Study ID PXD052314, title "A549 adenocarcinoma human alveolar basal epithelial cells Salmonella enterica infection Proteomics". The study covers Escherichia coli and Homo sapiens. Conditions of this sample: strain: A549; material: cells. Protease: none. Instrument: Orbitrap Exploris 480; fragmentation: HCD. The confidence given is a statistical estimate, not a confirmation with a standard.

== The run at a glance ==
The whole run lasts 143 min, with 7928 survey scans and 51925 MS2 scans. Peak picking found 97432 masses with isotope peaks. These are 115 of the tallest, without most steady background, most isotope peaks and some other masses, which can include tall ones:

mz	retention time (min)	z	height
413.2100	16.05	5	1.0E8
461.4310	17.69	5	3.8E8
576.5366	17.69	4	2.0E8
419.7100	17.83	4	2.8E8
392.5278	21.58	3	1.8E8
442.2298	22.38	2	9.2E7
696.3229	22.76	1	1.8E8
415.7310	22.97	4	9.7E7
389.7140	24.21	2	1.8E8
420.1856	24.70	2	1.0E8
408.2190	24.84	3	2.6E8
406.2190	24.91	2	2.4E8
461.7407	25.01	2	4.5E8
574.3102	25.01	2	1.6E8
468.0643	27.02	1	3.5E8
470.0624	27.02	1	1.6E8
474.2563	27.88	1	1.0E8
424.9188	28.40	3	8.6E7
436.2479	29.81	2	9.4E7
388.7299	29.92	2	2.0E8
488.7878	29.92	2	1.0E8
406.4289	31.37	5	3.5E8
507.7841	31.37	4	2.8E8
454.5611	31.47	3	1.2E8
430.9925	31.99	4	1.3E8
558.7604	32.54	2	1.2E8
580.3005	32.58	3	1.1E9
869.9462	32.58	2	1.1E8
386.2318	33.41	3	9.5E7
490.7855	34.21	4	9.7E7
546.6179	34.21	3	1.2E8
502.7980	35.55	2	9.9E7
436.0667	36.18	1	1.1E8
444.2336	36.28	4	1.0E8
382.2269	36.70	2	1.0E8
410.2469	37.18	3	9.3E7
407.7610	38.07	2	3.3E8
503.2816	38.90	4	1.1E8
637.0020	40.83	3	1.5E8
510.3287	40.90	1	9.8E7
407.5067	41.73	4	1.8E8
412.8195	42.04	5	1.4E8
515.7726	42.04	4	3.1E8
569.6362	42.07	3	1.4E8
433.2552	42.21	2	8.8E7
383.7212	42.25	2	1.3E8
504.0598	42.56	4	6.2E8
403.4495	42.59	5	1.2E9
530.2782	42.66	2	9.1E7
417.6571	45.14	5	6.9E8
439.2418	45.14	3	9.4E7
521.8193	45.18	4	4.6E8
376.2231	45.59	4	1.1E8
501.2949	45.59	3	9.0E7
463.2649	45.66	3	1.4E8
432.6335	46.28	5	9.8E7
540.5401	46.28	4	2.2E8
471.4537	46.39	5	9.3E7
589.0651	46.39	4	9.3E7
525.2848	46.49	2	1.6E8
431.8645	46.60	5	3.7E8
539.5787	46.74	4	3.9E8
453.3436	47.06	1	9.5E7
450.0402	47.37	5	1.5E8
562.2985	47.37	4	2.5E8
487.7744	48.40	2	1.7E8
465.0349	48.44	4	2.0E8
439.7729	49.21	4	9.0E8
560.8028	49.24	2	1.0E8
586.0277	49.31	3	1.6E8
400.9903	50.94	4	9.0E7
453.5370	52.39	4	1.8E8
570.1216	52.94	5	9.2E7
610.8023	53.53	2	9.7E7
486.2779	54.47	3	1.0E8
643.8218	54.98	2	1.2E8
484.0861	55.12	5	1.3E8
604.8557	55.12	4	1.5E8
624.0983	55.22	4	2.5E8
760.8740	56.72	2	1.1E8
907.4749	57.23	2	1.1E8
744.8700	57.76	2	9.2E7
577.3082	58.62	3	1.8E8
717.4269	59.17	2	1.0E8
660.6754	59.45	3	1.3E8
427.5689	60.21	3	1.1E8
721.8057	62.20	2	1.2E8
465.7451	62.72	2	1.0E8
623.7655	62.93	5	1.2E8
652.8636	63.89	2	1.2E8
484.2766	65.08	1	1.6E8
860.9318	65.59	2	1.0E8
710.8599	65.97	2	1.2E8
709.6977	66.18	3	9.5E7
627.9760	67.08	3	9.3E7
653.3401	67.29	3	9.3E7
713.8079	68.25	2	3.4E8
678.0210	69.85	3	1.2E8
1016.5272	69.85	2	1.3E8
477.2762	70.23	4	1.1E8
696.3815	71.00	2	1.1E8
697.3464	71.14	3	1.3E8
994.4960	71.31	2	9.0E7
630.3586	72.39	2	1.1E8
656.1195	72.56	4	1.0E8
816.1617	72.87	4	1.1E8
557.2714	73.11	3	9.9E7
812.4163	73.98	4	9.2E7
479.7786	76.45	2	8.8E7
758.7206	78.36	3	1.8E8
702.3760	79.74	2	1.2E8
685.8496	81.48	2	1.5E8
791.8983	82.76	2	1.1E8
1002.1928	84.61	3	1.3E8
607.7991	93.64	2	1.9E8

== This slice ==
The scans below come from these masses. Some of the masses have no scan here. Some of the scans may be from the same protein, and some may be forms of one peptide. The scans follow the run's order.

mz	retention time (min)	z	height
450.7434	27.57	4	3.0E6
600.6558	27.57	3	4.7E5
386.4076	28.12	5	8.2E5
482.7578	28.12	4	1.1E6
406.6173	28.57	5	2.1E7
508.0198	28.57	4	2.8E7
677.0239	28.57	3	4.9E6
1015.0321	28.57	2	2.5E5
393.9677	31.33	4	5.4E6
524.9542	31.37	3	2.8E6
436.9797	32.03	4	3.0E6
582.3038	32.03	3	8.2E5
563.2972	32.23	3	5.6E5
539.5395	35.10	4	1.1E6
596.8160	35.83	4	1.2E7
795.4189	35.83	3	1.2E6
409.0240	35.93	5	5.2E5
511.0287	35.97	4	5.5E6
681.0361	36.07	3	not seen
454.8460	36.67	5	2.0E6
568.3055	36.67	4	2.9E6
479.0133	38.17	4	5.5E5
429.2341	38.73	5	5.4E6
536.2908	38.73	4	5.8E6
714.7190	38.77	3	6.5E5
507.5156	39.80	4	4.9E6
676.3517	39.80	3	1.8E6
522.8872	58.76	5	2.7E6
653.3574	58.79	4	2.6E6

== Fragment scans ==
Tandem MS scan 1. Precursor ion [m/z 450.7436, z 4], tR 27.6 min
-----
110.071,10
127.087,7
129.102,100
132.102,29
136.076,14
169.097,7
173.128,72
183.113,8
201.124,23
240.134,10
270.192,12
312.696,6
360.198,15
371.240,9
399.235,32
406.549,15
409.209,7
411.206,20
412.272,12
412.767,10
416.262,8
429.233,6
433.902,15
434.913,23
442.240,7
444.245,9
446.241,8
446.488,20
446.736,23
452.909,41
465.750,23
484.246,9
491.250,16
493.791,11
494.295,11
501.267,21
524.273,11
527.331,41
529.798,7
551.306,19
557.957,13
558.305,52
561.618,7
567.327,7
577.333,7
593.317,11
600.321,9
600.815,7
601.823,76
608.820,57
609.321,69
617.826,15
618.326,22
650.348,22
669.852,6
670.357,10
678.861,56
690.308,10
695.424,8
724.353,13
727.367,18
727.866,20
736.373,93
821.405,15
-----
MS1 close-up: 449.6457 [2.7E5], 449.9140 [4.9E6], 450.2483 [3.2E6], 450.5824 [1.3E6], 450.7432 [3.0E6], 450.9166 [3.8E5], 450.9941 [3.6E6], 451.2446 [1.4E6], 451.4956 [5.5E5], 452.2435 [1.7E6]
Explained peaks: 173.13 [internal TV-28], 183.11 [internal TV-18], 201.12 [internal TV], 360.20 [y_4], 409.21 [y_7(2+)], 433.90 [y_12(3+)], 444.25 [b_4], 446.24 [p-18(4+)], 446.49 [p-17(4+)], 446.74 [p-17(4+) isotope], 452.91 [y_13(3+)], 465.75 [y_8(2+)], 491.25 [y_14(3+)], 501.27 [b_5], 524.27 [y_15(3+)], 529.80 [y_9(2+)], 557.96 [y_16(3+)], 558.31 [y_10(2+)], 601.82 [y_11(2+)], 650.35 [y_12(2+)], 669.85 [y_13-18(2+)], 670.36 [y_13-18(2+) isotope], 678.86 [y_13(2+)], 727.37 [y_14-18(2+)], 727.87 [y_14-17(2+)], 736.37 [y_14(2+)]
Suggested sequence: KTVDGPSGKLWRDGRGA, 0.99

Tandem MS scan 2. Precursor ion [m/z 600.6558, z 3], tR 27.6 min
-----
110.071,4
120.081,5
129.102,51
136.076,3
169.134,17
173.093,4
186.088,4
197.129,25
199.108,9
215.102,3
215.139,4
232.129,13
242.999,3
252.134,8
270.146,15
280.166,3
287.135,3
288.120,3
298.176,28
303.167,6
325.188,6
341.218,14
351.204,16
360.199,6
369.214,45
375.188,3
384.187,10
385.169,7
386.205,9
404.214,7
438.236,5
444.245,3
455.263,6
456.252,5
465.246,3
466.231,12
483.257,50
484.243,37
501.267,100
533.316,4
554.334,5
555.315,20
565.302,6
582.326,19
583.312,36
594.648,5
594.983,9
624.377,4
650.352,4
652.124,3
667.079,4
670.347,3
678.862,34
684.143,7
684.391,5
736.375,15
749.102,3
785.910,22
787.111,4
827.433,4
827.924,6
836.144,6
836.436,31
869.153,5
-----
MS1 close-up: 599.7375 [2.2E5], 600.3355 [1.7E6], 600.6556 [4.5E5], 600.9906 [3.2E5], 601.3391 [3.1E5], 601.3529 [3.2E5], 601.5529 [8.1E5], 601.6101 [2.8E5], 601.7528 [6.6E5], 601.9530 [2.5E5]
Same neutral mass as scan 1, at another charge and at about the same time. Shared peaks include scan 1's b_4, b_5, y_4, y_12(2+), y_13(2+) and y_14(2+).
Explained peaks: 215.10 [internal VD], 360.20 [y_4], 444.25 [b_4], 483.26 [b_5-18], 484.24 [b_5-17], 501.27 [b_5], 594.65 [p-18(3+)], 594.98 [p-17(3+)], 650.35 [y_12(2+)], 670.35 [y_13-17(2+)], 678.86 [y_13(2+)], 736.38 [y_14(2+)], 785.91 [y_15(2+)], 827.92 [y_16-17(2+)], 836.44 [y_16(2+)]
Suggested sequence: KTVDGPSGKLWRDGRGA, 0.90

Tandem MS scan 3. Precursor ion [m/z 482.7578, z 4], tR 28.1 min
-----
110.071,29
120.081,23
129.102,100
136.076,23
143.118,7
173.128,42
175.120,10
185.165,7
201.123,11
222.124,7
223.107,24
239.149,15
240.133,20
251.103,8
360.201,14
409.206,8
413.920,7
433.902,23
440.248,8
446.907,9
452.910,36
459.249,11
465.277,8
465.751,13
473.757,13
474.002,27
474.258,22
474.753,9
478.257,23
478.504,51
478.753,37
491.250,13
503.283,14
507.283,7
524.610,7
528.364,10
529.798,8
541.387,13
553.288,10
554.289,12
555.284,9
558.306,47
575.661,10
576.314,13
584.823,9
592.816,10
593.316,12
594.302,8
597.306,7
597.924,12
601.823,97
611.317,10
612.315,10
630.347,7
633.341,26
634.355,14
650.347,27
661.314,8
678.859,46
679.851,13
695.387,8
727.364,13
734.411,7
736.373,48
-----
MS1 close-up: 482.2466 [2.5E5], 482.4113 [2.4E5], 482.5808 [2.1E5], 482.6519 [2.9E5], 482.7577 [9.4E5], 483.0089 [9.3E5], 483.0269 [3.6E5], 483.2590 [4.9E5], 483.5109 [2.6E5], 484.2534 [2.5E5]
Compared with scan 2, the neutral mass is about 128.06 Da heavier. The peaks in common include that scan's y_4, y_12(2+), y_13(2+) and y_14(2+).
Explained peaks: 120.08 [b_2-18(2+)], 173.13 [internal TV-28], 201.12 [internal TV], 239.15 [b_2-18], 240.13 [b_2-17], 360.20 [y_4], 409.21 [y_7(2+)], 433.90 [y_12(3+)], 440.25 [b_4-17], 452.91 [y_13(3+)], 465.75 [y_8(2+)], 478.26 [p-18(4+)], 478.50 [p-17(4+)], 478.75 [p-17(4+) isotope], 491.25 [y_14(3+)], 529.80 [y_9(2+)], 554.29 [b_5-18], 558.31 [y_10(2+)], 592.82 [y_11-18(2+)], 593.32 [y_11-17(2+)], 601.82 [y_11(2+)], 611.32 [b_6-18], 650.35 [y_12(2+)], 678.86 [y_13(2+)], 727.36 [y_14-18(2+)], 736.37 [y_14(2+)]
Suggested sequence: QKTVDGPSGKLWRDGRGA, 0.99

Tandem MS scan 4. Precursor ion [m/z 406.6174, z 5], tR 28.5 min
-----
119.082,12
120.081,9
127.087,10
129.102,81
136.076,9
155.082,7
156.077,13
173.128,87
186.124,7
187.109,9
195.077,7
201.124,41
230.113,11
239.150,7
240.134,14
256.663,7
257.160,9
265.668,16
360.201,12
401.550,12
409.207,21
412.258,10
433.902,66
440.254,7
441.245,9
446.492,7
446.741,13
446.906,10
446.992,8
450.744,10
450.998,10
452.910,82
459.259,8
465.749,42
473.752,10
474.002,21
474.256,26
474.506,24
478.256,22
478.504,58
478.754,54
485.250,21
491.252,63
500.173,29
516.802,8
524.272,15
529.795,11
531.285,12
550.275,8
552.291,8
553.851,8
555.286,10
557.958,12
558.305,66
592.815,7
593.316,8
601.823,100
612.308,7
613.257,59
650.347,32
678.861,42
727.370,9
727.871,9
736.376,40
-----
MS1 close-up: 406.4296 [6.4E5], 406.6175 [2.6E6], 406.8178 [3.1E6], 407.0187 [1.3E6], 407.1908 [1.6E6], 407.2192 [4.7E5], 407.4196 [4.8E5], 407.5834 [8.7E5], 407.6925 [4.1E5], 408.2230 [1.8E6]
Relative to scan 3, this peptide measures about 101.05 Da heavier. Recurring here: that scan's y_10(2+), y_11(2+), y_12(2+), y_12(3+), y_13(2+), y_13(3+), y_14(2+) and y_14(3+).
Explained peaks: 127.09 [internal GP-28], 155.08 [internal GP], 173.13 [internal TV-28], 186.12 [internal GK], 201.12 [internal TV], 230.11 [b_2], 257.16 [internal QK], 360.20 [y_4], 401.55 [y_11(3+)], 409.21 [y_7(2+)], 433.90 [y_12(3+)], 441.25 [b_4-18], 452.91 [y_13(3+)], 459.26 [b_4], 465.75 [y_8(2+)], 491.25 [y_14(3+)], 524.27 [y_15(3+)], 529.80 [y_9(2+)], 557.96 [y_16(3+)], 558.31 [y_10(2+)], 592.82 [y_11-18(2+)], 593.32 [y_11-17(2+)], 601.82 [y_11(2+)], 650.35 [y_12(2+)], 678.86 [y_13(2+)], 727.37 [y_14-18(2+)], 727.87 [y_14-17(2+)], 736.38 [y_14(2+)]
Suggested sequence: TQKTVDGPSGKLWRDGRGA, 0.99

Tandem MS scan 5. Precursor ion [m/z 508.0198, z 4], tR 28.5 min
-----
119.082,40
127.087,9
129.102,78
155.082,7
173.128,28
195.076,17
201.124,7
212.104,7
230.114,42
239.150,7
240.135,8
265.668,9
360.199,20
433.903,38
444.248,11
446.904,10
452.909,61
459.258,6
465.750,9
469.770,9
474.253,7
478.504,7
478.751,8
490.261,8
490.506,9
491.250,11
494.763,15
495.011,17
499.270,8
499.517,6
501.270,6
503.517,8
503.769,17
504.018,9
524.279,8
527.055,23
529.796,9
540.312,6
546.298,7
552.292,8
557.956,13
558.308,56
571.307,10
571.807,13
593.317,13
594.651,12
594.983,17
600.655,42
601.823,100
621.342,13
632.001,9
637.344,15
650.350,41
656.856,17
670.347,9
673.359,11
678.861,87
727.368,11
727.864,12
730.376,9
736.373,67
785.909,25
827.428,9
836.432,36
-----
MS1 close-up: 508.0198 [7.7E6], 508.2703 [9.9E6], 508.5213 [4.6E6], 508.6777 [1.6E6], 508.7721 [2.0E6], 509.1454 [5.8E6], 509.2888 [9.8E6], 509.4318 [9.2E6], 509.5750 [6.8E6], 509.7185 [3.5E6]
The same neutral mass as scan 4, at another charge and at about the same time. Recurring here: scan 4's y_12(2+), y_12(3+), y_13(2+), y_13(3+), y_14(2+), y_14(3+), y_15(3+) and y_16(3+).
Explained peaks: 127.09 [internal GP-28], 155.08 [internal GP], 173.13 [internal TV-28], 201.12 [internal TV], 212.10 [b_2-18], 230.11 [b_2], 360.20 [y_4], 433.90 [y_12(3+)], 444.25 [internal KTVD], 452.91 [y_13(3+)], 459.26 [b_4], 465.75 [y_8(2+)], 491.25 [y_14(3+)], 503.52 [p-18(4+)], 503.77 [p-17(4+)], 504.02 [p-17(4+) isotope], 524.28 [y_15(3+)], 529.80 [y_9(2+)], 540.31 [b_5-18], 557.96 [y_16(3+)], 558.31 [y_10(2+)], 600.66 [y_17(3+)], 601.82 [y_11(2+)], 650.35 [y_12(2+)], 670.35 [y_13-17(2+)], 673.36 [b_6], 678.86 [y_13(2+)], 727.37 [y_14-18(2+)], 727.86 [y_14-17(2+)], 730.38 [b_7], 736.37 [y_14(2+)], 785.91 [y_15(2+)], 827.43 [b_8], 836.43 [y_16(2+)]
Suggested sequence: TQKTVDGPSGKLWRDGRGA, 0.99

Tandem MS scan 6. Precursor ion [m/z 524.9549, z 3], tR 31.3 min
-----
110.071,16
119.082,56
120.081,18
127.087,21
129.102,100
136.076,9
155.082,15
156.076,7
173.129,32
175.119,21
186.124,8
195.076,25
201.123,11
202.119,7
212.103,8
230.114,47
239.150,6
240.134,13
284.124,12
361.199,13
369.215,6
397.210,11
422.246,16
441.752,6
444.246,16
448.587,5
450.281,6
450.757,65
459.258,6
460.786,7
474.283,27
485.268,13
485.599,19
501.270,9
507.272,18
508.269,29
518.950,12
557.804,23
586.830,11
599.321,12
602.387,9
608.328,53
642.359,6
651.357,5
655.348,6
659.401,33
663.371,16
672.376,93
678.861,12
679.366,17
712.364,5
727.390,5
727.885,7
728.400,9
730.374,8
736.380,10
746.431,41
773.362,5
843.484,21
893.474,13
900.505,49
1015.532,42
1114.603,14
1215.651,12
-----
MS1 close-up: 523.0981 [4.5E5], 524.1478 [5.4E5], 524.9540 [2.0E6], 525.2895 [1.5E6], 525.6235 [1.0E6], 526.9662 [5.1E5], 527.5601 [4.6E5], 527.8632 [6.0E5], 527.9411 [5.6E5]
Relative to scan 5, this peptide measures about 456.21 Da lighter. Shared peaks include scan 5's b_2, b_4 and b_7. Moved by the same mass, divided by the ion's charge: that scan's y_12(2+) to 422.25 (y_7(2+) here), y_13(2+) to 450.76 (y_8(2+) here), y_14(2+) to 508.27 (y_9(2+) here), y_15(2+) to 557.80 (y_10(2+) here), y_16(2+) to 608.33 (y_11(2+) here).
Explained peaks: 127.09 [internal GP-28], 155.08 [internal GP], 173.13 [internal TV-28], 175.12 [y_1], 186.12 [internal GK], 201.12 [internal TV], 202.12 [a_2], 212.10 [b_2-18], 230.11 [b_2], 361.20 [y_2], 422.25 [y_7(2+)], 441.75 [y_8-18(2+)], 444.25 [internal KTVD], 448.59 [y_12(3+)], 450.76 [y_8(2+)], 459.26 [b_4], 474.28 [y_3], 508.27 [y_9(2+)], 518.95 [p-18(3+)], 557.80 [y_10(2+)], 599.32 [y_11-18(2+)], 608.33 [y_11(2+)], 655.35 [b_6-18], 659.40 [y_5], 663.37 [y_12-18(2+)], 672.38 [y_12(2+)], 712.36 [b_7-18], 727.89 [y_13-17(2+)], 730.37 [b_7], 746.43 [y_6], 843.48 [y_7], 900.51 [y_8], 1015.53 [y_9], 1114.60 [y_10], 1215.65 [y_11]
Suggested sequence: TQKTVDGPSGKLWR, 0.99

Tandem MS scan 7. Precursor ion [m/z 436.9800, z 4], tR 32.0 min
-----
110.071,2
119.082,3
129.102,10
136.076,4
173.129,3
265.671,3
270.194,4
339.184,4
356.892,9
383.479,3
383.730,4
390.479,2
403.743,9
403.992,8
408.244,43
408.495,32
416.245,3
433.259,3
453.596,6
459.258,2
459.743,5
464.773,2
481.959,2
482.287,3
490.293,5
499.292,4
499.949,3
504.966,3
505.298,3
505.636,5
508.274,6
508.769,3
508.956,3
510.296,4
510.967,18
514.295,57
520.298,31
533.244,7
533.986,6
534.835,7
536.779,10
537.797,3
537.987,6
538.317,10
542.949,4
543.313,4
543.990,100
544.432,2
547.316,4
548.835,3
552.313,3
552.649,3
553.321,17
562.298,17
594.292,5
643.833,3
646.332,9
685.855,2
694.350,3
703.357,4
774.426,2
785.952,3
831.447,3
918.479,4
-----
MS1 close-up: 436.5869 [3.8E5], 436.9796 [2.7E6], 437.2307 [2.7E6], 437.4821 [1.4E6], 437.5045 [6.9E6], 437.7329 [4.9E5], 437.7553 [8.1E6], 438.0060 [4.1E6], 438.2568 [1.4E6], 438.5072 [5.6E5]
Relative to scan 6, the neutral mass is about 172.05 Da heavier. The peaks in common include scan 6's b_4. Moved by the same mass, divided by the ion's charge: scan 6's y_2 to 533.24 (y_4 here), y_3 to 646.33 (y_5 here), y_5 to 831.45 (y_7 here), y_6 to 918.48 (y_8 here), y_7(2+) to 508.27 (y_9(2+) here).
Explained peaks: 339.18 [y_9(3+)], 459.26 [b_4], 459.74 [y_8(2+)], 508.27 [y_9(2+)], 533.24 [y_4], 536.78 [y_10(2+)], 594.29 [y_11(2+)], 643.83 [y_12(2+)], 646.33 [y_5], 694.35 [y_13(2+)], 774.43 [y_6], 831.45 [y_7], 918.48 [y_8]
Suggested sequence: TQKTVDGPSGKLWRDG, 0.90

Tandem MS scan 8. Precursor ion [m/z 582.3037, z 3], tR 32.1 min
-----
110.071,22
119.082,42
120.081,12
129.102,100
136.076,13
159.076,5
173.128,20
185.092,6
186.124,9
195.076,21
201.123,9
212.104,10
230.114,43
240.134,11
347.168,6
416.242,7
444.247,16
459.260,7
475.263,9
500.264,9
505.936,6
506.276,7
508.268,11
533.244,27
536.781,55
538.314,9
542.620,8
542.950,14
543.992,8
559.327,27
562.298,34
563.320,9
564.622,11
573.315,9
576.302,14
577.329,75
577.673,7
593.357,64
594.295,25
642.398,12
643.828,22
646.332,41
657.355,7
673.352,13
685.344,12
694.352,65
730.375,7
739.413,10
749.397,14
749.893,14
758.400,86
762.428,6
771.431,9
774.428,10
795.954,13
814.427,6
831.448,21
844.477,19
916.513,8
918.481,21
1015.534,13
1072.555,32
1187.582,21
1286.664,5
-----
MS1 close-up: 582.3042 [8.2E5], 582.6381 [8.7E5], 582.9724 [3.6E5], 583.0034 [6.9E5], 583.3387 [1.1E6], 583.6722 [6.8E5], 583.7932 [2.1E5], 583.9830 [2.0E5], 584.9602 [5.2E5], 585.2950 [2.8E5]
The same neutral mass as scan 7, in a different charge state and at about the same time. Recurring here: scan 7's y_6, y_7, y_8, y_9(2+), y_10(2+), y_11(2+), y_12(2+) and y_13(2+).
Explained peaks: 173.13 [internal TV-28], 185.09 [internal PS], 186.12 [internal GK], 201.12 [internal TV], 212.10 [b_2-18], 230.11 [b_2], 347.17 [y_3], 444.25 [internal KTVD], 459.26 [b_4], 505.94 [y_14(3+)], 508.27 [y_9(2+)], 533.24 [y_4], 536.78 [y_10(2+)], 576.30 [p-18(3+)], 594.30 [y_11(2+)], 643.83 [y_12(2+)], 646.33 [y_5], 673.35 [b_6], 685.34 [y_13-18(2+)], 694.35 [y_13(2+)], 730.38 [b_7], 749.40 [y_14-18(2+)], 749.89 [y_14-17(2+)], 758.40 [y_14(2+)], 774.43 [y_6], 814.43 [y_7-17], 831.45 [y_7], 918.48 [y_8], 1015.53 [y_9], 1072.56 [y_10], 1187.58 [y_11]
Suggested sequence: TQKTVDGPSGKLWRDG, 0.99

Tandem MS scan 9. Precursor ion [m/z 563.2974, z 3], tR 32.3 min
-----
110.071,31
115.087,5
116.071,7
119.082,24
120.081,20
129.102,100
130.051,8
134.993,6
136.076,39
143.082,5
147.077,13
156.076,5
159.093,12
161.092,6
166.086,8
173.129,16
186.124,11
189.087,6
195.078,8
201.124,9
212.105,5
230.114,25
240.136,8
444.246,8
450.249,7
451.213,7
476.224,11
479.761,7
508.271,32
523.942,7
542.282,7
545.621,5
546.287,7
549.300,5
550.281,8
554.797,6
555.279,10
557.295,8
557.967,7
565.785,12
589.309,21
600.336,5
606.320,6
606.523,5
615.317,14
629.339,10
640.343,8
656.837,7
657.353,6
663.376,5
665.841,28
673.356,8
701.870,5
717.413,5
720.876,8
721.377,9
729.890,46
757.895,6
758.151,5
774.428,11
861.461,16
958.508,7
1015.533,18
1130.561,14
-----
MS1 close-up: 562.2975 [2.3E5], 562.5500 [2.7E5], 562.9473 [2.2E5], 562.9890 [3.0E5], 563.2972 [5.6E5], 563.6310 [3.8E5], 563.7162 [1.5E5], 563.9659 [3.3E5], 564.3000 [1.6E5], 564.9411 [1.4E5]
Relative to scan 8, this peptide measures about 57.02 Da lighter. Shared peaks include that scan's b_2 and b_6. Moved by the same mass: scan 8's y_4 to 476.22 (y_3 here), y_5 to 589.31 (y_4 here), y_6 to 717.41 (y_5 here), y_7 to 774.43 (y_6 here), y_8 to 861.46 (y_7 here).
Explained peaks: 159.09 [W immonium], 173.13 [internal TV-28], 186.12 [internal GK], 201.12 [internal TV], 212.11 [b_2-18], 230.11 [b_2], 444.25 [internal KTVD], 476.22 [y_3], 479.76 [y_8(2+)], 508.27 [y_9(2+)], 557.30 [p-18(3+)], 565.79 [y_10(2+)], 589.31 [y_4], 606.32 [y_11-18(2+)], 615.32 [y_11(2+)], 656.84 [y_12-18(2+)], 665.84 [y_12(2+)], 673.36 [b_6], 717.41 [y_5], 721.38 [y_13-17(2+)], 729.89 [y_13(2+)], 774.43 [y_6], 861.46 [y_7], 958.51 [y_8], 1015.53 [y_9], 1130.56 [y_10]
Suggested sequence: TQKTVDGPSGKLWRD, 0.99

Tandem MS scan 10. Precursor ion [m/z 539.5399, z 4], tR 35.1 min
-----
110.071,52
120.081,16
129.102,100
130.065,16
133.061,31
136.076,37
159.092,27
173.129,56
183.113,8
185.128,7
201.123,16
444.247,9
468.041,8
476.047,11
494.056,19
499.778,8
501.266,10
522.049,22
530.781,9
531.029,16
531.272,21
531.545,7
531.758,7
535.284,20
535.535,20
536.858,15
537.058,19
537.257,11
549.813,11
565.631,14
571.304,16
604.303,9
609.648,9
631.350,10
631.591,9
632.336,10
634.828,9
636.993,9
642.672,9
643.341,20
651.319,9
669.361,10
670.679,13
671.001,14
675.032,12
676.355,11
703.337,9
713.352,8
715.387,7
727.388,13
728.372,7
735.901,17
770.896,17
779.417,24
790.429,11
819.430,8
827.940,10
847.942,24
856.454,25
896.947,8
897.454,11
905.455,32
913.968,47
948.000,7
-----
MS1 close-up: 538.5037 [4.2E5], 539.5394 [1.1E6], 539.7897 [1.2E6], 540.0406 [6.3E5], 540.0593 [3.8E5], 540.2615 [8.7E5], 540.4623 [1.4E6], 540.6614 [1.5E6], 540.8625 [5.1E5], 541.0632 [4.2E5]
Relative to scan 2, the neutral mass is about 355.18 Da heavier. Recurring here: that scan's b_4 and b_5. Shifted by that mass, divided by the ion's charge: that scan's y_4 to 715.39 (y_7 here), y_12(2+) to 827.94 (y_15(2+) here), y_13(2+) to 856.45 (y_16(2+) here), y_14(2+) to 913.97 (y_17(2+) here).
Explained peaks: 133.06 [y_1], 159.09 [W immonium], 444.25 [b_4], 501.27 [b_5], 535.28 [p-17(4+)], 535.54 [p-17(4+) isotope], 571.30 [y_16(3+)], 609.65 [y_17(3+)], 634.83 [y_11-17(2+)], 642.67 [y_18(3+)], 643.34 [y_11(2+)], 675.03 [b_19(3+)], 676.36 [y_19(3+)], 715.39 [y_7], 727.39 [y_13-17(2+)], 735.90 [y_13(2+)], 770.90 [y_14-17(2+)], 779.42 [y_14(2+)], 819.43 [y_15-17(2+)], 827.94 [y_15(2+)], 847.94 [y_16-17(2+)], 856.45 [y_16(2+)], 905.46 [y_17-17(2+)], 913.97 [y_17(2+)]
Suggested sequence: KTVDGPSGKLWRDGRGALQN, 0.99

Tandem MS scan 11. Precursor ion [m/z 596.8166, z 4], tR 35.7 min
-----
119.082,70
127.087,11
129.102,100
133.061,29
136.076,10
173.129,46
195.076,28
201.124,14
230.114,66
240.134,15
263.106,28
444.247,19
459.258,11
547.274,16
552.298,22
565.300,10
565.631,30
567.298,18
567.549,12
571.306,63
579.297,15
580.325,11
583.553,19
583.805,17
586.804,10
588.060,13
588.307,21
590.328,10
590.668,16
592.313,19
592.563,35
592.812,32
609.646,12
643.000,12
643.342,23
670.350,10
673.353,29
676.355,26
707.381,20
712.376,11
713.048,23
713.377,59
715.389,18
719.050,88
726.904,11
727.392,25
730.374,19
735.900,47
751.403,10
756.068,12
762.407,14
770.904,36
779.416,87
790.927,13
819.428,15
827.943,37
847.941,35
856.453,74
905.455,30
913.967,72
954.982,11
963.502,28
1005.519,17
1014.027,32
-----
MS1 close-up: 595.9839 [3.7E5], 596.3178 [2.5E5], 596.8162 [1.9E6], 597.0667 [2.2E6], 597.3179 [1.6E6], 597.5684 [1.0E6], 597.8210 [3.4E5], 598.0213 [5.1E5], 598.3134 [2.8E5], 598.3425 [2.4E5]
Relative to scan 10, the neutral mass is about 229.11 Da heavier. Recurring here: that scan's y_13(2+), y_14(2+), y_15(2+), y_16(2+), y_16(3+), y_17(2+), y_17(3+) and y_19(3+). Moved by the same mass, divided by the ion's charge: that scan's b_4 to 673.35 (b_6 here), b_5 to 730.37 (b_7 here), b_19(3+) to 751.40 (b_21(3+) here), y_18(3+) to 719.05 (y_20(3+) here).
Explained peaks: 133.06 [y_1], 173.13 [internal TV-28], 201.12 [internal TV], 230.11 [b_2], 444.25 [internal KTVD], 459.26 [b_4], 552.30 [y_15(3+)], 571.31 [y_16(3+)], 586.80 [y_10(2+)], 592.31 [p-18(4+)], 592.56 [p-17(4+)], 592.81 [p-17(4+) isotope], 609.65 [y_17(3+)], 643.34 [y_11(2+)], 673.35 [b_6], 676.36 [y_19(3+)], 715.39 [y_7], 719.05 [y_20(3+)], 727.39 [y_13-17(2+)], 730.37 [b_7], 735.90 [y_13(2+)], 751.40 [b_21(3+)], 770.90 [y_14-17(2+)], 779.42 [y_14(2+)], 819.43 [y_15-17(2+)], 827.94 [y_15(2+)], 847.94 [y_16-17(2+)], 856.45 [y_16(2+)], 905.46 [y_17-17(2+)], 913.97 [y_17(2+)], 954.98 [y_18-17(2+)], 963.50 [y_18(2+)], 1005.52 [y_19-17(2+)], 1014.03 [y_19(2+)]
Suggested sequence: TQKTVDGPSGKLWRDGRGALQN, 0.99

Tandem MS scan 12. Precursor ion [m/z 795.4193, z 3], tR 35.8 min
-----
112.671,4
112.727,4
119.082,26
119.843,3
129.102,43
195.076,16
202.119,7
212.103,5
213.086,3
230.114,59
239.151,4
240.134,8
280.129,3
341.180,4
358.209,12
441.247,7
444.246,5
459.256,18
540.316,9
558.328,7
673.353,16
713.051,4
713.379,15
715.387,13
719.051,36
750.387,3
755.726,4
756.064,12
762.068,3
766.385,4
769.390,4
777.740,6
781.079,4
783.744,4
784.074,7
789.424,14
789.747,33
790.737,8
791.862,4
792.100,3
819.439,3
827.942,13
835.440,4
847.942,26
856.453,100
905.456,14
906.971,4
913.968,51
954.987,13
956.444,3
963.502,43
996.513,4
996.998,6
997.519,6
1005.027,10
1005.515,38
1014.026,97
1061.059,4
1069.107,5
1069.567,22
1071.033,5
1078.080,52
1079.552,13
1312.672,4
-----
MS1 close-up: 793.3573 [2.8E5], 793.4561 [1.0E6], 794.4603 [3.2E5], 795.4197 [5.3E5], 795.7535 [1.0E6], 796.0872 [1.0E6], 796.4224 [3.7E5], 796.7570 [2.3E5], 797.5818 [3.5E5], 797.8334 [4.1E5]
Same neutral mass as scan 11, at another charge and at about the same time. Shared peaks include scan 11's b_6, y_7, y_15(2+), y_16(2+), y_17(2+), y_18(2+), y_19(2+) and y_20(3+).
Explained peaks: 202.12 [a_2], 212.10 [b_2-18], 213.09 [b_2-17], 230.11 [b_2], 341.18 [b_3-17], 358.21 [b_3], 441.25 [b_4-18], 444.25 [internal KTVD], 459.26 [b_4], 540.32 [b_5-18], 558.33 [b_5], 673.35 [b_6], 715.39 [y_7], 719.05 [y_20(3+)], 789.42 [p-18(3+)], 789.75 [p-17(3+)], 827.94 [y_15(2+)], 835.44 [b_15(2+)], 847.94 [y_16-17(2+)], 856.45 [y_16(2+)], 905.46 [y_17-17(2+)], 913.97 [y_17(2+)], 954.99 [y_18-17(2+)], 963.50 [y_18(2+)], 997.52 [b_19-17(2+)], 1005.03 [y_19-18(2+)], 1005.52 [y_19-17(2+)], 1014.03 [y_19(2+)], 1069.57 [y_20-17(2+)], 1078.08 [y_20(2+)]
Suggested sequence: TQKTVDGPSGKLWRDGRGALQN, 0.90

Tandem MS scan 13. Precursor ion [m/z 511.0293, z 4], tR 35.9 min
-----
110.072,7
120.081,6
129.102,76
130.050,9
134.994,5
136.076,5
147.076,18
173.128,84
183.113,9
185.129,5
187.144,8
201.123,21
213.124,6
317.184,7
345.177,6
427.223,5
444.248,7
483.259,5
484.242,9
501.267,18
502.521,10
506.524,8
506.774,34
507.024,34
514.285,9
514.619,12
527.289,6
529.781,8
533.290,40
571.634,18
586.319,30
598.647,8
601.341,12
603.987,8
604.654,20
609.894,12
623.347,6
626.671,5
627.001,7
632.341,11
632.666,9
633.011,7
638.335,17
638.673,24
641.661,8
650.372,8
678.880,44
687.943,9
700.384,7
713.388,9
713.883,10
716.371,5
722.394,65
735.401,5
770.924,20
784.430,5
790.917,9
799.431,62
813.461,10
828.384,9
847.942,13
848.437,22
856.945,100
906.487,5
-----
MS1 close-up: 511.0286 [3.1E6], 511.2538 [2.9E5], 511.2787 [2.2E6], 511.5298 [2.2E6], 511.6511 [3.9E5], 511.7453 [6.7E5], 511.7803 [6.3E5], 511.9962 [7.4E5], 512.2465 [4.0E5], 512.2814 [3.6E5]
Relative to scan 10, this peptide measures about 114.04 Da lighter. The peaks in common include that scan's b_4 and b_5. Shifted by that mass, divided by the ion's charge: that scan's y_7 to 601.34 (y_6 here), y_11(2+) to 586.32 (y_10(2+) here), y_13(2+) to 678.88 (y_12(2+) here), y_14(2+) to 722.39 (y_13(2+) here), y_15(2+) to 770.92 (y_14(2+) here).
Explained peaks: 130.05 [y_1-17], 147.08 [y_1], 173.13 [internal TV-28], 183.11 [internal TV-18], 185.13 [internal AL], 201.12 [internal TV], 213.12 [b_2-17], 427.22 [b_4-17], 444.25 [b_4], 483.26 [b_5-18], 484.24 [b_5-17], 501.27 [b_5], 506.52 [p-18(4+)], 506.77 [p-17(4+)], 507.02 [p-17(4+) isotope], 514.29 [y_14(3+)], 514.62 [y_14(3+) isotope], 527.29 [y_5-17], 529.78 [y_9(2+)], 533.29 [y_15(3+)], 571.63 [y_16(3+)], 586.32 [y_10(2+)], 601.34 [y_6], 604.65 [y_17(3+)], 632.34 [b_18(3+)], 638.34 [y_18(3+)], 638.67 [y_18(3+) isotope], 650.37 [y_11(2+)], 678.88 [y_12(2+)], 713.39 [y_13-18(2+)], 713.88 [y_13-17(2+)], 716.37 [y_7], 722.39 [y_13(2+)], 770.92 [y_14(2+)], 790.92 [y_15-17(2+)], 799.43 [y_15(2+)], 847.94 [y_16-18(2+)], 848.44 [y_16-17(2+)], 856.95 [y_16(2+)], 906.49 [y_17(2+)]
Suggested sequence: KTVDGPSGKLWRDGRGALQ, 0.99

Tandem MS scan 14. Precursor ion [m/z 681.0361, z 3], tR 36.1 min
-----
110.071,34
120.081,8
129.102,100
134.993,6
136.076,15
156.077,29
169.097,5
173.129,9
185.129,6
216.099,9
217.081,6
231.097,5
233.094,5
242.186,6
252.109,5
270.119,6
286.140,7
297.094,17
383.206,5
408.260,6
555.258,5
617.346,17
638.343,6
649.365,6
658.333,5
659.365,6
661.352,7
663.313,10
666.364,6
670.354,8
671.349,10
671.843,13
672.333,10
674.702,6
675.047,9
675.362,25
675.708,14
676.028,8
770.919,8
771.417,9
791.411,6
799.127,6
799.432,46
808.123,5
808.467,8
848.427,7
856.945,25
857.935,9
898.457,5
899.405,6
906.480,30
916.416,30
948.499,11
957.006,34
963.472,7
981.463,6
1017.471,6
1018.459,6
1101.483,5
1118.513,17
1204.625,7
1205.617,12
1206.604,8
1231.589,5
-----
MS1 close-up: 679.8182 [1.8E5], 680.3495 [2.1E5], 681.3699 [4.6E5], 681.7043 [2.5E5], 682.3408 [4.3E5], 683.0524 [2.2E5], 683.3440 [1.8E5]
The same neutral mass as scan 13, at another charge and at about the same time. Shared peaks include scan 13's y_14(2+), y_15(2+), y_16(2+) and y_17(2+).
Explained peaks: 675.36 [p-17(3+)], 770.92 [y_14(2+)], 771.42 [y_14(2+) isotope], 799.43 [y_15(2+)], 848.43 [y_16-17(2+)], 856.95 [y_16(2+)], 906.48 [y_17(2+)], 948.50 [y_18-17(2+)], 957.01 [y_18(2+)]
Suggested sequence: KTVDGPSGKLWRDGRGALQ, 0.90

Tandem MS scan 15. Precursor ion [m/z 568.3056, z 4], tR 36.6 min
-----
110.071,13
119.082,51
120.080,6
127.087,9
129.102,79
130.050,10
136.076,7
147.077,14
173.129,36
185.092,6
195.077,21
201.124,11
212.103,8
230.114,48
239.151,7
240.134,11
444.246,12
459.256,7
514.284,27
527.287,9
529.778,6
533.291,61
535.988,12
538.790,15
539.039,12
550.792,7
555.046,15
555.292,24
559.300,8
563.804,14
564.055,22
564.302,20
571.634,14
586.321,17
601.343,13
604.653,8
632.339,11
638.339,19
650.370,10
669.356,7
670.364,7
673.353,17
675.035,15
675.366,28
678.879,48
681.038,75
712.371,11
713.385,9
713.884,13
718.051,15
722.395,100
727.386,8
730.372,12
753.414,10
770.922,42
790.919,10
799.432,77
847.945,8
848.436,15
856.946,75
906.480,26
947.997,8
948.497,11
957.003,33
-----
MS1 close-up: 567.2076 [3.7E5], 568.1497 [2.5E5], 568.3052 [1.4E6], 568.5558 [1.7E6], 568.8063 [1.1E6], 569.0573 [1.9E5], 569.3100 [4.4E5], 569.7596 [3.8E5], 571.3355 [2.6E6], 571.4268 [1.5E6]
Against scan 12, this peptide measures about 114.04 Da lighter. The peaks in common include that scan's b_2, b_4 and b_6. Moved by the same mass, divided by the ion's charge: scan 12's y_7 to 601.34 (y_6 here), y_15(2+) to 770.92 (y_14(2+) here), y_16(2+) to 799.43 (y_15(2+) here), y_17(2+) to 856.95 (y_16(2+) here), y_18(2+) to 906.48 (y_17(2+) here).
Explained peaks: 130.05 [y_1-17], 147.08 [y_1], 173.13 [internal TV-28], 185.09 [internal PS], 201.12 [internal TV], 212.10 [b_2-18], 230.11 [b_2], 444.25 [internal KTVD], 459.26 [b_4], 514.28 [y_14(3+)], 529.78 [y_9(2+)], 533.29 [y_15(3+)], 563.80 [p-18(4+)], 564.06 [p-17(4+)], 564.30 [p-17(4+) isotope], 571.63 [y_16(3+)], 586.32 [y_10(2+)], 601.34 [y_6], 604.65 [y_17(3+)], 638.34 [y_18(3+)], 650.37 [y_11(2+)], 670.36 [y_12-17(2+)], 673.35 [b_6], 678.88 [y_12(2+)], 681.04 [y_19(3+)], 713.39 [y_13-18(2+)], 713.88 [y_13-17(2+)], 722.40 [y_13(2+)], 730.37 [b_7], 770.92 [y_14(2+)], 790.92 [y_15-17(2+)], 799.43 [y_15(2+)], 847.95 [y_16-18(2+)], 848.44 [y_16-17(2+)], 856.95 [y_16(2+)], 906.48 [y_17(2+)], 948.00 [y_18-18(2+)], 948.50 [y_18-17(2+)], 957.00 [y_18(2+)]
Suggested sequence: TQKTVDGPSGKLWRDGRGALQ, 0.99

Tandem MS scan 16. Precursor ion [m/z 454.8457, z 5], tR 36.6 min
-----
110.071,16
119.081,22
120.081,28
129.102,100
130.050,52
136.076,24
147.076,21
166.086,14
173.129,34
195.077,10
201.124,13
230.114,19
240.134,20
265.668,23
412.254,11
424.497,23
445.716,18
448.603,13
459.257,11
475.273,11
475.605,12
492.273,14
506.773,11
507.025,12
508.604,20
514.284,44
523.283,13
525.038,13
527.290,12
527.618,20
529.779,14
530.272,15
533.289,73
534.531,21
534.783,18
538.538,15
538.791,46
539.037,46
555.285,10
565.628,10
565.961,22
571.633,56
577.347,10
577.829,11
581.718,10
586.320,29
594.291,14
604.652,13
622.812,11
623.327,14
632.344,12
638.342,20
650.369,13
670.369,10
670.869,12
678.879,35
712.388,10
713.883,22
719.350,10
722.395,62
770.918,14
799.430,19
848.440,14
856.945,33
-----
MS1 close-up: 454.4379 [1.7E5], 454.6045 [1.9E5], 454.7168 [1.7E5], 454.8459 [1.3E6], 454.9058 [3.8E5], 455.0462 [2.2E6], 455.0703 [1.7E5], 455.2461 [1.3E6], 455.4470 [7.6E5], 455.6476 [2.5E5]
Same neutral mass as scan 15, in a different charge state and at about the same time. Recurring here: scan 15's y_14(2+), y_14(3+), y_15(2+), y_15(3+), y_16(2+), y_16(3+), y_17(3+) and y_18(3+).
Explained peaks: 130.05 [y_1-17], 147.08 [y_1], 173.13 [internal TV-28], 201.12 [internal TV], 230.11 [b_2], 459.26 [b_4], 514.28 [y_14(3+)], 527.29 [y_5-17], 529.78 [y_9(2+)], 533.29 [y_15(3+)], 571.63 [y_16(3+)], 586.32 [y_10(2+)], 604.65 [y_17(3+)], 638.34 [y_18(3+)], 650.37 [y_11(2+)], 670.37 [y_12-17(2+)], 670.87 [y_12-17(2+) isotope], 678.88 [y_12(2+)], 713.88 [y_13-17(2+)], 722.40 [y_13(2+)], 770.92 [y_14(2+)], 799.43 [y_15(2+)], 848.44 [y_16-17(2+)], 856.95 [y_16(2+)]
Suggested sequence: TQKTVDGPSGKLWRDGRGALQ, 0.99

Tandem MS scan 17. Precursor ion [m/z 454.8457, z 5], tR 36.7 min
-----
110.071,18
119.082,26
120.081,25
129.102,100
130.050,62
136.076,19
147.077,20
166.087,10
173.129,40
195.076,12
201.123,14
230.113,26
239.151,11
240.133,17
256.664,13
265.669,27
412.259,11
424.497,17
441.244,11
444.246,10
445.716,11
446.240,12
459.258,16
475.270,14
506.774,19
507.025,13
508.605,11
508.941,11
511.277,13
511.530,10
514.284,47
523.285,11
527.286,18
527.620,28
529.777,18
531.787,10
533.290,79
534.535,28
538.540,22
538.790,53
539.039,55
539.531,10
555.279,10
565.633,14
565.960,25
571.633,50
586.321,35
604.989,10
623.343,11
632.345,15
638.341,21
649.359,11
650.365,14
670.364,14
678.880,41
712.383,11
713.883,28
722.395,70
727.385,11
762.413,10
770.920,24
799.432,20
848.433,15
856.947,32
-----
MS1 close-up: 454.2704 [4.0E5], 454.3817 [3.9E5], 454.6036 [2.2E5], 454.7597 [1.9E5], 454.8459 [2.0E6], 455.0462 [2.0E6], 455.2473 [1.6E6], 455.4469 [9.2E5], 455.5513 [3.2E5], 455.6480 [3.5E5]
The same precursor as scan 16 and at about the same time. The peaks in common include scan 16's y_13(2+), y_14(2+), y_14(3+), y_15(2+), y_15(3+), y_16(2+), y_16(3+) and y_18(3+).
Explained peaks: 130.05 [y_1-17], 147.08 [y_1], 173.13 [internal TV-28], 201.12 [internal TV], 230.11 [b_2], 441.24 [b_4-18], 444.25 [internal KTVD], 459.26 [b_4], 514.28 [y_14(3+)], 529.78 [y_9(2+)], 533.29 [y_15(3+)], 571.63 [y_16(3+)], 586.32 [y_10(2+)], 638.34 [y_18(3+)], 650.37 [y_11(2+)], 670.36 [y_12-17(2+)], 678.88 [y_12(2+)], 713.88 [y_13-17(2+)], 722.40 [y_13(2+)], 762.41 [y_14-17(2+)], 770.92 [y_14(2+)], 799.43 [y_15(2+)], 848.43 [y_16-17(2+)], 856.95 [y_16(2+)]
Suggested sequence: TQKTVDGPSGKLWRDGRGALQ, 0.99

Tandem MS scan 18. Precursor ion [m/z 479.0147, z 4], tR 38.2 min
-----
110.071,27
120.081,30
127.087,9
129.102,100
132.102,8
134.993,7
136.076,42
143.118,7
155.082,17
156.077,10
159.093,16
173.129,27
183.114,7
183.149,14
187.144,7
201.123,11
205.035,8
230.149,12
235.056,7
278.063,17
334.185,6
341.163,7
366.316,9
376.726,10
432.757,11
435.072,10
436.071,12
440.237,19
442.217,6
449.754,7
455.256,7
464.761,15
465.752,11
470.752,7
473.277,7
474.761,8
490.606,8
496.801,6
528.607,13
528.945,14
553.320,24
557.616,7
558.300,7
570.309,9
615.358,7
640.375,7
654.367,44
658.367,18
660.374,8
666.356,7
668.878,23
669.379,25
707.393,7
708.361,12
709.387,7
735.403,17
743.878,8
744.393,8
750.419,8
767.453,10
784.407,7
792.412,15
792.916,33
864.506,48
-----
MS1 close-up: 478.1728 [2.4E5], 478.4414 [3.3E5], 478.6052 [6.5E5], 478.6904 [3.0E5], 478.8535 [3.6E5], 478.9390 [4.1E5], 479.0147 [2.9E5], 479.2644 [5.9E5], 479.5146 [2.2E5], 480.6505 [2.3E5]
Against scan 2, this peptide measures about 113.08 Da heavier. Moved by the same mass, divided by the ion's charge: scan 2's y_4 to 473.28 (y_5 here), y_13(2+) to 735.40 (y_14(2+) here), y_14(2+) to 792.92 (y_15(2+) here).
Explained peaks: 132.10 [y_1], 159.09 [W immonium], 230.15 [b_2], 465.75 [y_8(2+)], 473.28 [y_5], 474.76 [p-17(4+)], 490.61 [y_14(3+)], 528.95 [y_15(3+)], 570.31 [y_6-18], 654.37 [b_12-18(2+)], 658.37 [y_12(2+)], 735.40 [y_14(2+)], 784.41 [y_15-17(2+)], 792.92 [y_15(2+)]
Suggested sequence: KTVDGPSGKLWRDGRGAL, 0.90

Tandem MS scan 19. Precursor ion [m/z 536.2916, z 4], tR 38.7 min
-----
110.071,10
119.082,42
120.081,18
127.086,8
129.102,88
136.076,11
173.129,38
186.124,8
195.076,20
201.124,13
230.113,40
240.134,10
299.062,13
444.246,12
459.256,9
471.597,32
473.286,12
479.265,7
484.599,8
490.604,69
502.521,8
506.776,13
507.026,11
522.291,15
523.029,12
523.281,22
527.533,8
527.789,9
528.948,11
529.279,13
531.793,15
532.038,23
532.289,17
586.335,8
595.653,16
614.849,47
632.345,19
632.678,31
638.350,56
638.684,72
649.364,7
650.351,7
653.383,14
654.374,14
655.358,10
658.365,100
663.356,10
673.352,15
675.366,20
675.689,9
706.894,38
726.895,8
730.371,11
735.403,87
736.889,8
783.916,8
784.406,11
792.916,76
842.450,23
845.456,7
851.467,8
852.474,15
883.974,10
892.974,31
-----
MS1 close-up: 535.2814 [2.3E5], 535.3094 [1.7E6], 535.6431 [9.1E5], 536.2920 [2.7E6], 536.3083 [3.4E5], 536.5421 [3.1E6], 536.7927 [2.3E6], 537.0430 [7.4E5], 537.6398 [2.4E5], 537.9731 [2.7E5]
Relative to scan 4, this peptide measures about 113.09 Da heavier. Recurring here: scan 4's b_2 and b_4. Moved by the same mass, divided by the ion's charge: that scan's y_4 to 473.29 (y_5 here), y_8(2+) to 522.29 (y_9(2+) here), y_9(2+) to 586.34 (y_10(2+) here), y_10(2+) to 614.85 (y_11(2+) here), y_11(2+) to 658.37 (y_12(2+) here).
Explained peaks: 173.13 [internal TV-28], 186.12 [internal GK], 201.12 [internal TV], 230.11 [b_2], 444.25 [internal KTVD], 459.26 [b_4], 471.60 [y_13(3+)], 473.29 [y_5], 490.60 [y_14(3+)], 522.29 [y_9(2+)], 528.95 [y_15(3+)], 529.28 [y_15(3+) isotope], 531.79 [p-18(4+)], 532.04 [p-17(4+)], 532.29 [p-17(4+) isotope], 586.34 [y_10(2+)], 595.65 [y_17(3+)], 614.85 [y_11(2+)], 638.35 [y_18(3+)], 638.68 [y_18(3+) isotope], 649.36 [y_12-18(2+)], 658.37 [y_12(2+)], 673.35 [b_6], 706.89 [y_13(2+)], 726.90 [y_14-17(2+)], 730.37 [b_7], 735.40 [y_14(2+)], 783.92 [y_15-18(2+)], 784.41 [y_15-17(2+)], 792.92 [y_15(2+)], 842.45 [y_16(2+)], 883.97 [y_17-18(2+)], 892.97 [y_17(2+)]
Suggested sequence: TQKTVDGPSGKLWRDGRGAL, 0.99

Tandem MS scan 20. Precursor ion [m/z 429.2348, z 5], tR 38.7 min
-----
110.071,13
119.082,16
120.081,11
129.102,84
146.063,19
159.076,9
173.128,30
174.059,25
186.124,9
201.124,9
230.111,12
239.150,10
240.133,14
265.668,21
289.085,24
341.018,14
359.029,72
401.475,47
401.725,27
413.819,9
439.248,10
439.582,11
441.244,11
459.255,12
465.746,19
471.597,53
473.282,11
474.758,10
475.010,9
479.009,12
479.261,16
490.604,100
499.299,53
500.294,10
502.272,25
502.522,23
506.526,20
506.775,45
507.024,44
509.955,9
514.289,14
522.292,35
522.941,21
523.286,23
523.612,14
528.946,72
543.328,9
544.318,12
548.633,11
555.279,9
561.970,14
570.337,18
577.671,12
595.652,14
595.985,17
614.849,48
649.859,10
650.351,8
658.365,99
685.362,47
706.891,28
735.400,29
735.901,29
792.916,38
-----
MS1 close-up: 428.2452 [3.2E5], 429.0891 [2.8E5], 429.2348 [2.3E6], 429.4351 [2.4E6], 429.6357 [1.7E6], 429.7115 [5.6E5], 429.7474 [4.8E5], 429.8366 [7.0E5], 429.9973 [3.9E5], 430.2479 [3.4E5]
Same neutral mass as scan 19, in a different charge state and at about the same time. Shared peaks include scan 19's y_12(2+), y_13(2+), y_13(3+), y_14(2+), y_14(3+), y_15(2+), y_15(3+) and y_17(3+).
Explained peaks: 230.11 [b_2], 439.25 [y_12(3+)], 439.58 [y_12(3+) isotope], 441.24 [b_4-18], 459.26 [b_4], 465.75 [y_8(2+)], 471.60 [y_13(3+)], 473.28 [y_5], 490.60 [y_14(3+)], 522.29 [y_9(2+)], 528.95 [y_15(3+)], 561.97 [y_16(3+)], 595.65 [y_17(3+)], 595.99 [y_17(3+) isotope], 614.85 [y_11(2+)], 658.37 [y_12(2+)], 706.89 [y_13(2+)], 735.40 [y_14(2+)], 735.90 [y_14(2+) isotope], 792.92 [y_15(2+)]
Suggested sequence: TQKTVDGPSGKLWRDGRGAL, 0.99

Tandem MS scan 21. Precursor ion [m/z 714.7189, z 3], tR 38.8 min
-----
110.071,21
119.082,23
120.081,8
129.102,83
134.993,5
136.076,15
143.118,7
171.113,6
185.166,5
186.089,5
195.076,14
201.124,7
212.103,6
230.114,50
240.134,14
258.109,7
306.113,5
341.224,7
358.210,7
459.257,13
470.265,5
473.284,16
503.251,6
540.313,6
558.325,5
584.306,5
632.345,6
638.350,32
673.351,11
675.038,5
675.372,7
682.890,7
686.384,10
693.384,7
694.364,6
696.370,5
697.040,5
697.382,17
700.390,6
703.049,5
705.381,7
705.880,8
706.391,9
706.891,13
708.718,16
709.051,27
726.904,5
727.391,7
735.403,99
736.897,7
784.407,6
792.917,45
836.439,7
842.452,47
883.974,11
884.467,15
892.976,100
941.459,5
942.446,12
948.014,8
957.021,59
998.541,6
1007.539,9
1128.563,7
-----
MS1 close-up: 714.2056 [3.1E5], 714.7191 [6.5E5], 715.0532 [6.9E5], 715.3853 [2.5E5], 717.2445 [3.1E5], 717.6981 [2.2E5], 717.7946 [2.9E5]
The same neutral mass as scan 19, at another charge and at about the same time. The peaks in common include scan 19's b_6, y_5, y_13(2+), y_14(2+), y_15(2+), y_16(2+), y_17(2+) and y_18(3+).
Explained peaks: 201.12 [internal TV], 212.10 [b_2-18], 230.11 [b_2], 358.21 [b_3], 459.26 [b_4], 473.28 [y_5], 540.31 [b_5-18], 558.33 [b_5], 638.35 [y_18(3+)], 673.35 [b_6], 706.89 [y_13(2+)], 708.72 [p-18(3+)], 709.05 [p-17(3+)], 727.39 [y_7-17], 735.40 [y_14(2+)], 784.41 [y_15-17(2+)], 792.92 [y_15(2+)], 842.45 [y_16(2+)], 883.97 [y_17-18(2+)], 884.47 [y_17-17(2+)], 892.98 [y_17(2+)], 948.01 [y_18-18(2+)], 957.02 [y_18(2+)]
Suggested sequence: TQKTVDGPSGKLWRDGRGAL, 0.90

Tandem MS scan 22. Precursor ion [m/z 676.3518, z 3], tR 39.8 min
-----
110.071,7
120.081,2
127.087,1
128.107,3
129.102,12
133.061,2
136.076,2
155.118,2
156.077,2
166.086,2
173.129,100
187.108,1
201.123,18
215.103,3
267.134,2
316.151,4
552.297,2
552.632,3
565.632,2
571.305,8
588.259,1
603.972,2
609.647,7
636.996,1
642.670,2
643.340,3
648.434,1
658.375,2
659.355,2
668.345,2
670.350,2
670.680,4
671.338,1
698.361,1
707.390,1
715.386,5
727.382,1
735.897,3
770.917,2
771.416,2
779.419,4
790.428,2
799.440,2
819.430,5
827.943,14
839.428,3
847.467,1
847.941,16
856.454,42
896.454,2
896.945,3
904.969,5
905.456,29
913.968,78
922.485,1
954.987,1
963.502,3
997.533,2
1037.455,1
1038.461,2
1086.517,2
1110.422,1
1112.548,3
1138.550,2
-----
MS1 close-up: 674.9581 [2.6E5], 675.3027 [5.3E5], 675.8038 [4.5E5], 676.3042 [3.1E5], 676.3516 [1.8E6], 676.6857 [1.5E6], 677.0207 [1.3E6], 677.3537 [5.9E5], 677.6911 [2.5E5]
Against scan 10, the neutral mass is about 128.10 Da lighter. Shared peaks include that scan's y_13(2+), y_14(2+), y_15(2+), y_16(2+), y_16(3+), y_17(2+), y_17(3+) and y_18(3+). Moved by the same mass: that scan's b_4 to 316.15 (b_3 here).
Explained peaks: 133.06 [y_1], 173.13 [a_2], 187.11 [internal VD-28], 201.12 [b_2], 215.10 [internal VD], 316.15 [b_3], 571.31 [y_16(3+)], 609.65 [y_17(3+)], 642.67 [y_18(3+)], 643.34 [y_11(2+)], 670.35 [p-18(3+)], 670.68 [p-17(3+)], 698.36 [y_7-17], 707.39 [y_12(2+)], 715.39 [y_7], 727.38 [y_13-17(2+)], 735.90 [y_13(2+)], 779.42 [y_14(2+)], 819.43 [y_15-17(2+)], 827.94 [y_15(2+)], 847.94 [y_16-17(2+)], 856.45 [y_16(2+)], 904.97 [y_17-18(2+)], 905.46 [y_17-17(2+)], 913.97 [y_17(2+)], 954.99 [y_18-17(2+)], 963.50 [y_18(2+)]
Suggested sequence: TVDGPSGKLWRDGRGALQN, 0.99

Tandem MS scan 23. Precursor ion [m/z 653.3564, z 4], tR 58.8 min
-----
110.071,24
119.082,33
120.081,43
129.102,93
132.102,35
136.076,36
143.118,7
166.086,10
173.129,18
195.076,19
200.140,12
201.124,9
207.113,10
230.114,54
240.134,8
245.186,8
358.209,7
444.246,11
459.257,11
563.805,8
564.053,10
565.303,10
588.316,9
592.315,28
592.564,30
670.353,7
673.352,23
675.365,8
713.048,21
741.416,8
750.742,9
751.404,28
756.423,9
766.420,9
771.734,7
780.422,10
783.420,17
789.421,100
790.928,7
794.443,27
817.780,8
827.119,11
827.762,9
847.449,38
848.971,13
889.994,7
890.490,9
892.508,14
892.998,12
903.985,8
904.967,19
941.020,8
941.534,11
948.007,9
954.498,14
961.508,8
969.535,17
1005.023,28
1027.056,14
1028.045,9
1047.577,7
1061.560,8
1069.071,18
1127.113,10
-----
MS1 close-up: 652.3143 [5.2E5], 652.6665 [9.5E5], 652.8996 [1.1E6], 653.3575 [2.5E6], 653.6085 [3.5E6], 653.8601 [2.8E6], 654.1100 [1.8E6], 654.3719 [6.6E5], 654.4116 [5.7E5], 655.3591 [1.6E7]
Relative to scan 11, the neutral mass is about 226.16 Da heavier. Shared peaks include that scan's b_2, b_4, b_6 and b_21(3+). Shifted by that mass, divided by the ion's charge: that scan's y_7 to 941.53 (y_9 here), y_11(2+) to 756.42 (y_13(2+) here), y_13(2+) to 848.97 (y_15(2+) here), y_14(2+) to 892.51 (y_16(2+) here), y_15(2+) to 941.02 (y_17(2+) here).
Explained peaks: 132.10 [y_1], 230.11 [b_2], 245.19 [y_2], 358.21 [b_3], 444.25 [internal KTVD], 459.26 [b_4], 673.35 [b_6], 751.40 [b_21(3+)], 756.42 [y_13(2+)], 789.42 [b_22(3+)], 794.44 [y_22(3+)], 827.12 [b_23(3+)], 848.97 [y_15(2+)], 892.51 [y_16(2+)], 941.02 [y_17(2+)], 941.53 [y_9], 961.51 [b_18-18(2+)], 969.54 [y_18(2+)], 1027.06 [y_19(2+)], 1127.11 [y_21(2+)]
Suggested sequence: TQKTVDGPSGKLWRDGRGALQNII, 0.99

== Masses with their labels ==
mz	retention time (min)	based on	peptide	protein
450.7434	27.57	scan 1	KTVDGPSGKLWRDGRGA	GAPDH
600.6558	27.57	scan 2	KTVDGPSGKLWRDGRGA	GAPDH
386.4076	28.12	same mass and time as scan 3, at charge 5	QKTVDGPSGKLWRDGRGA	GAPDH
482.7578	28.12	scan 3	QKTVDGPSGKLWRDGRGA	GAPDH
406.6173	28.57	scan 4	TQKTVDGPSGKLWRDGRGA	GAPDH
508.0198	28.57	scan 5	TQKTVDGPSGKLWRDGRGA	GAPDH
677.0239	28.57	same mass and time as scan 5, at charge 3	TQKTVDGPSGKLWRDGRGA	GAPDH
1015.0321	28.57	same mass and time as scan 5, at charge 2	TQKTVDGPSGKLWRDGRGA	GAPDH
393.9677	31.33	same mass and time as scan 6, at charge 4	TQKTVDGPSGKLWR	GAPDH
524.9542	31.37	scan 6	TQKTVDGPSGKLWR	GAPDH
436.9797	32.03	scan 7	TQKTVDGPSGKLWRDG	GAPDH
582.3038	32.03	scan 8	TQKTVDGPSGKLWRDG	GAPDH
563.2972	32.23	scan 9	TQKTVDGPSGKLWRD	GAPDH
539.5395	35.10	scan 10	KTVDGPSGKLWRDGRGALQN	GAPDH
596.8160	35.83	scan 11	TQKTVDGPSGKLWRDGRGALQN	GAPDH
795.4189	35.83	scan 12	TQKTVDGPSGKLWRDGRGALQN	GAPDH
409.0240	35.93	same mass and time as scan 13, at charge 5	KTVDGPSGKLWRDGRGALQ	GAPDH
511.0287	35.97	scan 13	KTVDGPSGKLWRDGRGALQ	GAPDH
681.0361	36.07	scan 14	KTVDGPSGKLWRDGRGALQ	GAPDH
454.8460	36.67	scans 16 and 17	TQKTVDGPSGKLWRDGRGALQ	GAPDH
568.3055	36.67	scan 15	TQKTVDGPSGKLWRDGRGALQ	GAPDH
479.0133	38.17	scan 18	KTVDGPSGKLWRDGRGAL	GAPDH
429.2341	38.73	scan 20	TQKTVDGPSGKLWRDGRGAL	GAPDH
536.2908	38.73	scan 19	TQKTVDGPSGKLWRDGRGAL	GAPDH
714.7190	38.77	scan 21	TQKTVDGPSGKLWRDGRGAL	GAPDH
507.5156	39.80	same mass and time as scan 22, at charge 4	TVDGPSGKLWRDGRGALQN	GAPDH
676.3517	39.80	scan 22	TVDGPSGKLWRDGRGALQN	GAPDH
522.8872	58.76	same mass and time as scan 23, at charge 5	TQKTVDGPSGKLWRDGRGALQNII	GAPDH
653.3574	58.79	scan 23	TQKTVDGPSGKLWRDGRGALQNII	GAPDH

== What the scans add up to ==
- Scans 1, 2, 3, 4, 5, 6, 7, 8, 9, 10, 11, 12, 13, 14, 15, 16, 17, 18, 19, 20, 21, 22 and 23: 14 peptides of Glyceraldehyde-3-phosphate dehydrogenase (GAPDH, P04406). These scans cover residues 184-207 of its 335 residues.